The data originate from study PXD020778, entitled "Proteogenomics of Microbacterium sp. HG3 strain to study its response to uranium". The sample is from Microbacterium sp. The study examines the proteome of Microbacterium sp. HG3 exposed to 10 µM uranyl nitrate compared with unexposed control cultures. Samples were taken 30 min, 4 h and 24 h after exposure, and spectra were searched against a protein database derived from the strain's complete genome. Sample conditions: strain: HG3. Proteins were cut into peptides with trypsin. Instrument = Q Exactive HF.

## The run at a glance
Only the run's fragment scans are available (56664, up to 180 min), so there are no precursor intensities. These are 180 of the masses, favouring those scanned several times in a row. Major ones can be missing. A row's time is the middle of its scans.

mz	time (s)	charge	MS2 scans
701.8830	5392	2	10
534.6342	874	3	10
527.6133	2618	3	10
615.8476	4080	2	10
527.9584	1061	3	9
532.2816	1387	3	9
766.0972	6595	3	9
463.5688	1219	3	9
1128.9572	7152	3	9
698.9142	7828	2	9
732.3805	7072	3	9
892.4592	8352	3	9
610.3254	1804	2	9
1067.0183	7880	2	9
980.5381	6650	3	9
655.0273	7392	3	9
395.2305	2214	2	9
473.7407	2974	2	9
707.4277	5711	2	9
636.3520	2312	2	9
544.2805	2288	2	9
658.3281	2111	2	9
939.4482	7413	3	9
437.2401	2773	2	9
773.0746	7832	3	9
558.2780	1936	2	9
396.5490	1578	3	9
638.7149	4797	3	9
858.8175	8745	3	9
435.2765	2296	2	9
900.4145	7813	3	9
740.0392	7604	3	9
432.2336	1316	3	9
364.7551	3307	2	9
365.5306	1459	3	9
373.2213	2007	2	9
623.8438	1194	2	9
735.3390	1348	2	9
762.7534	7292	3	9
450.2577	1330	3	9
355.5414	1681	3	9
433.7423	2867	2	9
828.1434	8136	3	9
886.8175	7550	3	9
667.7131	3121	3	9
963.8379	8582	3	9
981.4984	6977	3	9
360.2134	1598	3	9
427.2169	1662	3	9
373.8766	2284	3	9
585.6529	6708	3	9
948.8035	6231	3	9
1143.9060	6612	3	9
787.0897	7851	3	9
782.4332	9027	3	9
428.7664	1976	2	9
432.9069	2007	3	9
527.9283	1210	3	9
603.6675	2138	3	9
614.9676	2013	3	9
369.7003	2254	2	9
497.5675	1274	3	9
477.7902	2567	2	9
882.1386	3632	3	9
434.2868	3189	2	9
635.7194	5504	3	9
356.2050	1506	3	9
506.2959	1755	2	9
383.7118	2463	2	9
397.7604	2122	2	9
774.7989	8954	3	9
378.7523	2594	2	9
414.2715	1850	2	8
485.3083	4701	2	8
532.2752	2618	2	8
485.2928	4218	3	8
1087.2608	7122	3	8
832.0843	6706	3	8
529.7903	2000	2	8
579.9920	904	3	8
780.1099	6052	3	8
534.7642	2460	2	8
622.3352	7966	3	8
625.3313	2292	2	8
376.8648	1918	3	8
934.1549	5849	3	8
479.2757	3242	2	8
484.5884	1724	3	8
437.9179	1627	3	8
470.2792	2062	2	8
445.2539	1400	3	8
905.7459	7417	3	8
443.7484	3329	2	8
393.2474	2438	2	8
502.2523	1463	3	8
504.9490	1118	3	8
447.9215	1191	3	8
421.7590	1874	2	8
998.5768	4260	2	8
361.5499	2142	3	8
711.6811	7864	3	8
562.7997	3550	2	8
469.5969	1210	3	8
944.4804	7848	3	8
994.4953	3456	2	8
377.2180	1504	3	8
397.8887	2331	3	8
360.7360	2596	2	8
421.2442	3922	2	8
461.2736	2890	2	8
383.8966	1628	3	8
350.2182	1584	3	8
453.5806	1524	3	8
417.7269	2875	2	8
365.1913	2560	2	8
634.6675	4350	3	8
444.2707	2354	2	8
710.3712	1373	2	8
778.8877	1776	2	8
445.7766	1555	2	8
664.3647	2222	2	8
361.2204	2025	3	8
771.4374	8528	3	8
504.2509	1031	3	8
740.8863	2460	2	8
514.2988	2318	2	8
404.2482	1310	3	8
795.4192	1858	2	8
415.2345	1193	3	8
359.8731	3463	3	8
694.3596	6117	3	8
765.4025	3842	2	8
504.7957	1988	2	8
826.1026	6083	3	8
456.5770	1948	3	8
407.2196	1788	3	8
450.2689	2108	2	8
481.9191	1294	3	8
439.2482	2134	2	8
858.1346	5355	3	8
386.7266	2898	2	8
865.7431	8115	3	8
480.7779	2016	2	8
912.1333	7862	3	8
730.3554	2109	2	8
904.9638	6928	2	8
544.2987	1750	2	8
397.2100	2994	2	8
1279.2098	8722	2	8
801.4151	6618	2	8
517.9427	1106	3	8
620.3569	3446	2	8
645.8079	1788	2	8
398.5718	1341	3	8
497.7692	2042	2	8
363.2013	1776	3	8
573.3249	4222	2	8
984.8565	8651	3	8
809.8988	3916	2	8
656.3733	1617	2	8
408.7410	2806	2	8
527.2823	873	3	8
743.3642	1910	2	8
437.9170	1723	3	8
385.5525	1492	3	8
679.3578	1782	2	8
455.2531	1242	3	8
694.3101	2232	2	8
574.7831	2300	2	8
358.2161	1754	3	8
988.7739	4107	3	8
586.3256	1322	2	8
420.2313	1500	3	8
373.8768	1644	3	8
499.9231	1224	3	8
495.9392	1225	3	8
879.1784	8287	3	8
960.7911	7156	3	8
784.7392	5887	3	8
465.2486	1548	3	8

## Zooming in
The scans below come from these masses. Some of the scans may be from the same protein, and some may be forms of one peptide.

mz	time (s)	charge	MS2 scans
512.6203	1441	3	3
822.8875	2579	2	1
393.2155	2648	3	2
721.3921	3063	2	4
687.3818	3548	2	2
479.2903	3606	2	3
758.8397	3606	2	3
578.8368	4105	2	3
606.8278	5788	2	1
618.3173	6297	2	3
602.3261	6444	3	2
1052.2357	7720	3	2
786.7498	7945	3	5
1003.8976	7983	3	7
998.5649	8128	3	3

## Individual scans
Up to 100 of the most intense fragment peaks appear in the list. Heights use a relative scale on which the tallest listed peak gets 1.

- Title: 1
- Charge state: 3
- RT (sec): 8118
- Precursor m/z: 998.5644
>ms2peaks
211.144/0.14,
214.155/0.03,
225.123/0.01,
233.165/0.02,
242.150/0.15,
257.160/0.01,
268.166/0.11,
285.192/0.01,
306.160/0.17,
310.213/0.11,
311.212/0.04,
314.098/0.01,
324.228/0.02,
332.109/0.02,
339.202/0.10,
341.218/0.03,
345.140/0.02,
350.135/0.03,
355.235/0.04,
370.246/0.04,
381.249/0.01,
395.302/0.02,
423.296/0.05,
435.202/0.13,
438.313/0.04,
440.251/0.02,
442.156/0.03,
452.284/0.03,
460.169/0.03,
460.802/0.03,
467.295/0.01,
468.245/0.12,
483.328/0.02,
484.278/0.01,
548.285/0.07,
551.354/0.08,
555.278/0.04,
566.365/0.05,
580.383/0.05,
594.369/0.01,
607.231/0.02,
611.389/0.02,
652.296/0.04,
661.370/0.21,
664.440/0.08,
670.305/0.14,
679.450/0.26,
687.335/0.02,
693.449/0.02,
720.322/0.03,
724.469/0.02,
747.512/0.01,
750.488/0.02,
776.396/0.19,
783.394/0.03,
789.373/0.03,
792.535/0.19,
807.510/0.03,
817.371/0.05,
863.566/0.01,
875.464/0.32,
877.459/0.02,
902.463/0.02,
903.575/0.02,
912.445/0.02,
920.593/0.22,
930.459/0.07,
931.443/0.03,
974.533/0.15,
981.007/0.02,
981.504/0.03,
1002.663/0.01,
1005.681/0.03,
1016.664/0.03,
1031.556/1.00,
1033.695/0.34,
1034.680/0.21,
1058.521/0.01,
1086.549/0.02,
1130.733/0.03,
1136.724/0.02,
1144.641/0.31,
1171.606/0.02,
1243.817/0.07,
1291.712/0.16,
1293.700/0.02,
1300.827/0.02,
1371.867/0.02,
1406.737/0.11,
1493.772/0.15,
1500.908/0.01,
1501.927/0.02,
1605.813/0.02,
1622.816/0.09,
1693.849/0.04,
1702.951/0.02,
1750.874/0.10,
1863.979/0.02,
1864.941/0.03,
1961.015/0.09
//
Suggested sequence: LGAKPLVIQLPIGAESDFIGVVDLIEMR
How sure: high, 99%
Explained peaks:
mz,ion
306.160,y2
435.202,y3
548.285,y4
661.370,y5
776.396,y6
875.464,y7
974.533,y8
1031.556,y9
1144.641,y10
1291.712,y11
1406.737,y12
1493.772,y13
1622.816,y14
1693.849,y15
1750.874,y16
1961.015,y18
981.007,y18(2+)
242.150,b3
370.246,b4
467.295,b5
580.383,b6
679.450,b7
792.535,b8
920.593,b9
460.802,b9(2+)
1130.733,b11
1243.817,b12
1300.827,b13
1371.867,b14
1500.908,b15
903.575,b9-NH3
452.284,b9-NH3(2+)
1016.664,b10-NH3
214.155,a3
211.144,internal-PL
257.160,internal-GAK
268.166,internal-PIG
310.213,internal-PLV
314.098,internal-ESD-H2O
324.228,internal-LPI
332.109,internal-ESD
339.202,internal-QLP
341.218,internal-VIQ
345.140,internal-GAES
350.135,internal-SDF
355.235,internal-IQL
381.249,internal-LPIG
423.296,internal-PLVI
468.245,internal-PIGAE
551.354,internal-PLVIQ
555.278,internal-PIGAES
664.440,internal-PLVIQL
981.504,y18(2+)+i

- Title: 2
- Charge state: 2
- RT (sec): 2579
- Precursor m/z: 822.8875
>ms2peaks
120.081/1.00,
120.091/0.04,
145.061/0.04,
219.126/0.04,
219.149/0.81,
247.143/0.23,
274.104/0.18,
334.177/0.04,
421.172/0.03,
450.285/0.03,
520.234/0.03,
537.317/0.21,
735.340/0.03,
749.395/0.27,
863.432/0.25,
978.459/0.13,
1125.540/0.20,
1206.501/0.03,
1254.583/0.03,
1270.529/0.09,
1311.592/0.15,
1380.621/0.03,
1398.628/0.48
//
Suggested sequence: FVSGEFDNPDSFRK
How sure: high, 99%
Explained peaks:
mz,ion
450.285,y3
537.317,y4
749.395,y6
863.432,y7
978.459,y8
1125.540,y9
1254.583,y10
1311.592,y11
1398.628,y12
247.143,b2
334.177,b3
520.234,b5
1380.621,y12-H2O
219.149,a2
145.061,internal-SG
274.104,internal-SGE
421.172,internal-SGEF
120.081,imm. F

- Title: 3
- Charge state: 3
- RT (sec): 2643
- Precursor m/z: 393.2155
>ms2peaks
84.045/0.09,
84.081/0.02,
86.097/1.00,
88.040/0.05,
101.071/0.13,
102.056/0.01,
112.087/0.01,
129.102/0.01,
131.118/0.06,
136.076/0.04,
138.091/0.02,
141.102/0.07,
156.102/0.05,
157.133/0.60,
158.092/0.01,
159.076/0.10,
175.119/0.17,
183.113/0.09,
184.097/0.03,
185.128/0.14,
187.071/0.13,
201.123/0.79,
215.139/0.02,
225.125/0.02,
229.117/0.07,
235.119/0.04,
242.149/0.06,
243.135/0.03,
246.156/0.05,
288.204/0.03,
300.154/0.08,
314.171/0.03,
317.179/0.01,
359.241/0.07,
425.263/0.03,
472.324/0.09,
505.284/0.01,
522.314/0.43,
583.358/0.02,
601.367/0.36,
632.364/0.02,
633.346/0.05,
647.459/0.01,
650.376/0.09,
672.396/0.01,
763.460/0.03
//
Suggested sequence: DLDALQPHIR
How sure: high, 99%
Explained peaks:
mz,ion
175.119,y1
288.204,y2
425.263,y3
522.314,y4
650.376,y5
763.460,y6
229.117,b2
158.092,y1-NH3
505.284,y4-NH3
633.346,y5-NH3
317.179,y5-NH3(2+)
88.040,a1
201.123,a2
157.133,internal-AL-CO
159.076,internal-DA-CO
185.128,internal-AL
187.071,internal-DA
235.119,internal-PH
242.149,internal-LQ
300.154,internal-LDA
84.045,imm. Q-NH3
86.097,imm. L/I
101.071,imm. Q
112.087,imm. R-NH3

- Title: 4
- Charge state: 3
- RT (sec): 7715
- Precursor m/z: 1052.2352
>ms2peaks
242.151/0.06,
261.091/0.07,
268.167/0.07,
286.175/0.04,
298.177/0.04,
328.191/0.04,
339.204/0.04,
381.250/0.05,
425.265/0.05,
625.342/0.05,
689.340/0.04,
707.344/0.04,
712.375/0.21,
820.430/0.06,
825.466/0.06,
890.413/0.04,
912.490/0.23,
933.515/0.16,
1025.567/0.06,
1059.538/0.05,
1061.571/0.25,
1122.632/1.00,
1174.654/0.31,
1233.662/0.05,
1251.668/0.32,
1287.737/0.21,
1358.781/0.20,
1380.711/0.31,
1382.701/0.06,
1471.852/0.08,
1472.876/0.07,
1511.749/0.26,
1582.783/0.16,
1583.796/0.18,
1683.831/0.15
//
Suggested sequence: DVIQNHLLQLLALTAMEEPISLSAEHLR
How sure: high, 99%
Explained peaks:
mz,ion
425.265,y3
625.342,y5
712.375,y6
825.466,y7
912.490,y8
1025.567,y9
1122.632,y10
1251.668,y11
1380.711,y12
1511.749,y13
1582.783,y14
1683.831,y15
328.191,b3
707.344,b6
820.430,b7
933.515,b8
1061.571,b9
1174.654,b10
1287.737,b11
1358.781,b12
1471.852,b13
1233.662,y11-H2O
689.340,b6-H2O
242.151,internal-IQ
261.091,internal-ME
268.167,internal-ALT-H2O
286.175,internal-ALT
298.177,internal-PIS
1583.796,y14+i

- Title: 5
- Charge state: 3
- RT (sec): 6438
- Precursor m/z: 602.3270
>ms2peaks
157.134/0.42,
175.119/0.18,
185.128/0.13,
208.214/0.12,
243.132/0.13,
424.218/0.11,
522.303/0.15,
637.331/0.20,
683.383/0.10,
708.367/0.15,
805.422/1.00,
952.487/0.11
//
Suggested sequence: ALNAALEVAFPADSIFR
How sure: high, 99%
Explained peaks:
mz,ion
175.119,y1
522.303,y4
637.331,y5
708.367,y6
805.422,y7
952.487,y8
185.128,b2
424.218,b5-NH3
157.134,a2
243.132,internal-LE

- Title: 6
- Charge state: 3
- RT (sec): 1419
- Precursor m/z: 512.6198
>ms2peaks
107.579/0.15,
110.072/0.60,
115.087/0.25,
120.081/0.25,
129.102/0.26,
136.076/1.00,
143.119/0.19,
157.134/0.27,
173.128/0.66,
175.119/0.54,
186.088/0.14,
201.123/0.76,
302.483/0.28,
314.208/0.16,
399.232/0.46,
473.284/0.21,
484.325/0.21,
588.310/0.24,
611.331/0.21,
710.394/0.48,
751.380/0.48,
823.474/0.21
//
Suggested sequence: KKLM[+15.9949]PAVYDLANR via the M+1 peak
How sure: fairly high, 90%
Explained peaks:
mz,ion
175.119,y1
473.284,y4
588.310,y5
751.380,y6
129.102,b2(2+)
136.076,imm. Y

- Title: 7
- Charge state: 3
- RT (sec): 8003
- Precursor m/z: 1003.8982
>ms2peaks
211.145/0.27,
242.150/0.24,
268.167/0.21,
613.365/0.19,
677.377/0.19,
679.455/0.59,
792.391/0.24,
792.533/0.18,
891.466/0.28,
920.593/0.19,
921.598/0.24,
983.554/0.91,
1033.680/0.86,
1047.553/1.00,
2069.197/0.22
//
Compared with scan 1, this peptide measures about 16.00 Da heavier. The peaks in common include that scan's b3, b7, b8 and b9. Shifted by that mass: that scan's y5 to 677.377, y6 to 792.391, y7 to 891.466, y9 to 1047.553.
Suggested sequence: LGAKPLVIQLPIGAESDFIGVVDLIEM[+15.9949]R
How sure: fairly high, 90%
Explained peaks:
mz,ion
677.377,y5
792.391,y6
891.466,y7
1047.553,y9
242.150,b3
679.455,b7
792.533,b8
920.593,b9
1033.680,b10
613.365,y5-CH4SO
983.554,y9-CH4SO
211.145,internal-PL
268.167,internal-PIG

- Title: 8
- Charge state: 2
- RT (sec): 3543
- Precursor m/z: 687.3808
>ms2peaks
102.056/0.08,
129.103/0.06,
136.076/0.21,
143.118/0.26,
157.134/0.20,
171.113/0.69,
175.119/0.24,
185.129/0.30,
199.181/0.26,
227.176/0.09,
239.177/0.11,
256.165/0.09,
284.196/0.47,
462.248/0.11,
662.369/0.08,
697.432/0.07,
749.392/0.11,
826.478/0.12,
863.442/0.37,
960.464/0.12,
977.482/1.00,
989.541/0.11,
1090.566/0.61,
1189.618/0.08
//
Suggested sequence: VAIINNSSLGMVR
How sure: high, 99%
Explained peaks:
mz,ion
175.119,y1
462.248,y4
662.369,y6
749.392,y7
863.442,y8
977.482,y9
1090.566,y10
171.113,b2
284.196,b3
960.464,y9-NH3
143.118,a2
157.134,internal-AI-CO
185.129,internal-AI
199.181,internal-II-CO
227.176,internal-II

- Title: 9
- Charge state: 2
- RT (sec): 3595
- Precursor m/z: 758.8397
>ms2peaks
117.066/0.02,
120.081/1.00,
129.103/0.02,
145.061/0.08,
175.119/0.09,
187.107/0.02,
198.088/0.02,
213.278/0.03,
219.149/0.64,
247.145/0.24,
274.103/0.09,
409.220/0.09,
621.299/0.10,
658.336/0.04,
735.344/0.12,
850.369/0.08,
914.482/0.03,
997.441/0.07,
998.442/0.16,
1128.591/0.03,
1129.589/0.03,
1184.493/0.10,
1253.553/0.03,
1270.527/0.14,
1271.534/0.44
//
Compared with scan 2, the neutral mass is about 128.10 Da lighter. Recurring here: scan 2's b2. Moved by the same mass: scan 2's y4 to 409.220 (y3 here), y6 to 621.299 (y5 here), y7 to 735.344 (y6 here), y8 to 850.369 (y7 here), y9 to 997.441 (y8 here).
Suggested sequence: FVSGEFDNPDSFR
How sure: high, 99%
Explained peaks:
mz,ion
175.119,y1
409.220,y3
621.299,y5
735.344,y6
850.369,y7
997.441,y8
1270.527,y11
247.145,b2
219.149,a2
117.066,internal-SG-CO
145.061,internal-SG
187.107,internal-VS
274.103,internal-SGE
120.081,imm. F

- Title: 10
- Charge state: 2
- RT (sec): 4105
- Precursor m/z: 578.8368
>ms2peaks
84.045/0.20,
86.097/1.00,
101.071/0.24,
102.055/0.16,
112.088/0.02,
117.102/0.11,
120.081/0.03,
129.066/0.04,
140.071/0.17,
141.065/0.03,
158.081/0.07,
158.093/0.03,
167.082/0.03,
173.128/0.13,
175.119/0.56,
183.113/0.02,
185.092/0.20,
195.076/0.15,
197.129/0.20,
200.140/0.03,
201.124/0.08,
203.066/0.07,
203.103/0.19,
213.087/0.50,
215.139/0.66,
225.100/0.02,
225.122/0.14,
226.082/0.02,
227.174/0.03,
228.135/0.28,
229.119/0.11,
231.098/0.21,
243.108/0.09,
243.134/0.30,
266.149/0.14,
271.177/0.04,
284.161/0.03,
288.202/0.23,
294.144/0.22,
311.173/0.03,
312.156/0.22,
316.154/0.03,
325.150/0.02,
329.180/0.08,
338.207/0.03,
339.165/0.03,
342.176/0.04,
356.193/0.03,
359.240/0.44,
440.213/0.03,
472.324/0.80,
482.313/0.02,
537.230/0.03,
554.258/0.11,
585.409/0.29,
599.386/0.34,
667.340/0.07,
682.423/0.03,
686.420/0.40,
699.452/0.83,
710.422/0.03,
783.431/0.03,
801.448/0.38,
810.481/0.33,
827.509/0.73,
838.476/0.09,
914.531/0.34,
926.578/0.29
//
Suggested sequence: ETVQNILALR
How sure: high, 99%
Explained peaks:
mz,ion
175.119,y1
288.202,y2
359.240,y3
472.324,y4
585.409,y5
699.452,y6
827.509,y7
926.578,y8
231.098,b2
158.093,y1-NH3
271.177,y2-NH3
682.423,y6-NH3
810.481,y7-NH3
213.087,b2-H2O
312.156,b3-H2O
440.213,b4-H2O
554.258,b5-H2O
667.340,b6-H2O
102.055,a1
203.103,a2
173.128,internal-TV-CO
183.113,internal-TV-H2O
200.140,internal-VQ-CO
201.124,internal-TV
227.174,internal-IL
228.135,internal-VQ
243.108,internal-QN
311.173,internal-TVQ-H2O
329.180,internal-TVQ
342.176,internal-VQN
356.193,internal-QNI
84.045,imm. E-H2O
86.097,imm. L/I
101.071,imm. Q
112.088,imm. R-NH3
Likely also present: ELLDSPTLLR/2 at m/z 578.83, with b2 243.134, y5 599.386, y6 686.420, y7 801.448, y8 914.531

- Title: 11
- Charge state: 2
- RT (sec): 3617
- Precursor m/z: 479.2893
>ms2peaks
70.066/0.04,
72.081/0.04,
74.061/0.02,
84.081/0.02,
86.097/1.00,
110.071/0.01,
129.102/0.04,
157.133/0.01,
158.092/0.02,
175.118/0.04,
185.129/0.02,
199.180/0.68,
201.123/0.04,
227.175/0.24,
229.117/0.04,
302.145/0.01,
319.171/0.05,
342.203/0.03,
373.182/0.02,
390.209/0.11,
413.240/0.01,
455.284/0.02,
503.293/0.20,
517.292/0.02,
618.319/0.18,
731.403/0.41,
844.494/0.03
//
Suggested sequence: LILDIAGSR
How sure: high, 99%
Explained peaks:
mz,ion
175.118,y1
319.171,y3
390.209,y4
503.293,y5
618.319,y6
731.403,y7
844.494,y8
227.175,b2
455.284,b4
158.092,y1-NH3
302.145,y3-NH3
373.182,y4-NH3
199.180,a2
157.133,internal-IA-CO
185.129,internal-IA
201.123,internal-LD-CO
229.117,internal-LD
342.203,internal-ILD
413.240,internal-LDIA
86.097,imm. L/I

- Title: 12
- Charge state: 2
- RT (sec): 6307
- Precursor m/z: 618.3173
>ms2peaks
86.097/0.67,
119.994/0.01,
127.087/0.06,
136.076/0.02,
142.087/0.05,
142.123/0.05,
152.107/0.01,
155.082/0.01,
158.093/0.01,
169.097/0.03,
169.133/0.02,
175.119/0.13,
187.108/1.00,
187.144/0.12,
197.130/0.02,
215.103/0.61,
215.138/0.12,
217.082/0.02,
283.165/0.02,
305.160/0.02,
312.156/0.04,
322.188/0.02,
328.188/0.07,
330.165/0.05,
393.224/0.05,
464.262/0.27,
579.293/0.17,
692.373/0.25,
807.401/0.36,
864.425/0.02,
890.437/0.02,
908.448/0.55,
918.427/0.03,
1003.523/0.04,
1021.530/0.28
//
Suggested sequence: DVLTDLDAAFR
How sure: high, 99%
Explained peaks:
mz,ion
175.119,y1
322.188,y2
393.224,y3
464.262,y4
579.293,y5
692.373,y6
807.401,y7
908.448,y8
1021.530,y9
215.103,b2
328.188,b3
158.093,y1-NH3
305.160,y2-NH3
890.437,y8-H2O
1003.523,y9-H2O
187.108,a2
187.144,internal-LT-CO
197.130,internal-LT-H2O
215.138,internal-LT
217.082,internal-TD
312.156,internal-LTD-H2O
330.165,internal-LTD
86.097,imm. L/I

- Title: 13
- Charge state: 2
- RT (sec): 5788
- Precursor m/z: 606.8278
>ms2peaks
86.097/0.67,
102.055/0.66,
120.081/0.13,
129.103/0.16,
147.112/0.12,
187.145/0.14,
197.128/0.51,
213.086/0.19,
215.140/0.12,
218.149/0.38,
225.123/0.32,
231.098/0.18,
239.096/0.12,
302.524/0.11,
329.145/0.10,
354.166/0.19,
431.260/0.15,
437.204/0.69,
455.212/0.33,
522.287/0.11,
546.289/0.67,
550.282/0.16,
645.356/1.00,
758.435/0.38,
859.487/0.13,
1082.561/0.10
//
Suggested sequence: [-17.0265]-QLETLVDAAAAK
How sure: high, 99%
Explained peaks:
mz,ion
147.112,y1
218.149,y2
431.260,y5
546.289,y6
645.356,y7
758.435,y8
859.487,y9
225.123,b2
354.166,b3
455.212,b4
129.103,y1-H2O
437.204,b4-H2O
550.282,b5-H2O
197.128,a2
187.145,internal-TL-CO
213.086,internal-ET-H2O
215.140,internal-TL
231.098,internal-ET
329.145,internal-DAAA
86.097,imm. L/I
102.055,imm. E

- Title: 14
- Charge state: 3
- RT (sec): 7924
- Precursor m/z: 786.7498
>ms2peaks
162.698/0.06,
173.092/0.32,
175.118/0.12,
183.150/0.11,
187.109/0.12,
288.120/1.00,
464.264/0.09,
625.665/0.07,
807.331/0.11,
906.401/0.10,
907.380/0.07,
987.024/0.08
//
Suggested sequence: TADVPIVGDVRDVLTDLDAAFR
How sure: low, 60%
Explained peaks:
mz,ion
175.118,y1
464.264,y4
173.092,b2
288.120,b3

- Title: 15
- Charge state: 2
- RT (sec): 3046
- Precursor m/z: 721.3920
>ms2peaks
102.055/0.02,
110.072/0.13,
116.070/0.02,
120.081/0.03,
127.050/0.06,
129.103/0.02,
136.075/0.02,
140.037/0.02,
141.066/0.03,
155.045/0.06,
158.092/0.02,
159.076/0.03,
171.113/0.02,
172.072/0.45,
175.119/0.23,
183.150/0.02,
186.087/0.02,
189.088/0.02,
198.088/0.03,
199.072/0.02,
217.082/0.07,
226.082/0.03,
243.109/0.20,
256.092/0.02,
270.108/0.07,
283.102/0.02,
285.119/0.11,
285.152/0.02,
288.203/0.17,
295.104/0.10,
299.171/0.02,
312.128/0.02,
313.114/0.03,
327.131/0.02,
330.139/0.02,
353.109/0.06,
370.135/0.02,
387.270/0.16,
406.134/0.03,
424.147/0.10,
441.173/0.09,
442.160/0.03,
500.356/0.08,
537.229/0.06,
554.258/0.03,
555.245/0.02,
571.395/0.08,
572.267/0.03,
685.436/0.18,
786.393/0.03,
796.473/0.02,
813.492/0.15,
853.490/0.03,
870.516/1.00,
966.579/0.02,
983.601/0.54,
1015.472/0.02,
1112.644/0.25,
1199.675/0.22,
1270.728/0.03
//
Suggested sequence: GNASELGQNALVIR
How sure: high, 99%
Explained peaks:
mz,ion
175.119,y1
288.203,y2
387.270,y3
500.356,y4
571.395,y5
685.436,y6
813.492,y7
870.516,y8
983.601,y9
1112.644,y10
1199.675,y11
172.072,b2
243.109,b3
330.139,b4
572.267,b6
158.092,y1-NH3
796.473,y7-NH3
853.490,y8-NH3
966.579,y9-NH3
155.045,b2-NH3
226.082,b3-NH3
312.128,b4-H2O
313.114,b4-NH3
441.173,b5-H2O
442.160,b5-NH3
554.258,b6-H2O
555.245,b6-NH3
141.066,internal-AS-H2O
159.076,internal-AS
171.113,internal-LG
186.087,internal-NA
189.088,internal-SE-CO
199.072,internal-SE-H2O
217.082,internal-SE
299.171,internal-LGQ
102.055,imm. E

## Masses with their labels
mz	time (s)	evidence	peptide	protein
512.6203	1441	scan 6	KKLM[+15.9949]PAVYDLANR via the M+1 peak	zwf
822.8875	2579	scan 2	FVSGEFDNPDSFRK	zwf
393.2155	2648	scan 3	DLDALQPHIR	-
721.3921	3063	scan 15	GNASELGQNALVIR	zwf
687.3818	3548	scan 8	VAIINNSSLGMVR	Acetolactate synthase (A0AAJ5SGX7)
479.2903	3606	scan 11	LILDIAGSR	DNA-binding protein (A0ACD4B6Q7)
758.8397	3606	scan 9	FVSGEFDNPDSFR	zwf
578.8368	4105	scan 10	ETVQNILALR	zwf
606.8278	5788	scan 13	[-17.0265]-QLETLVDAAAAK	DNA-binding protein (A0ACD4B6Q7)
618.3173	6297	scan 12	DVLTDLDAAFR	Acetolactate synthase (A0AAJ5SGX7)
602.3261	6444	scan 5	ALNAALEVAFPADSIFR	zwf
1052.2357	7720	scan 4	DVIQNHLLQLLALTAMEEPISLSAEHLR	zwf
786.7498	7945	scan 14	TADVPIVGDVRDVLTDLDAAFR (uncertain)	Acetolactate synthase (A0AAJ5SGX7), if the peptide is right
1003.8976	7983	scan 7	LGAKPLVIQLPIGAESDFIGVVDLIEM[+15.9949]R	-
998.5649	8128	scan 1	LGAKPLVIQLPIGAESDFIGVVDLIEMR	-

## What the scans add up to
- Scans 2, 4, 5, 6, 9, 10 and 15: 7 peptides of Glucose-6-phosphate dehydrogenase (zwf, A0ACD4BAP3, Microbacterium maritypicum). These scans cover residues 41-53, 105-118, 188-204, 212-221, 264-291 and 391-404 of its 516 residues.
- Scans 8 and 12: 2 peptides of Acetolactate synthase (PWF71_09400, A0AAJ5SGX7, Microbacterium maritypicum). These scans cover residues 342-352 and 486-498 of its 600 residues. Scan 14 may belong here too.
- Scans 11 and 13: 2 peptides of DNA-binding protein (NMQ05_18220, A0ACD4B6Q7, Microbacterium maritypicum). These scans cover residues 90-98 and 104-115 of its 163 residues.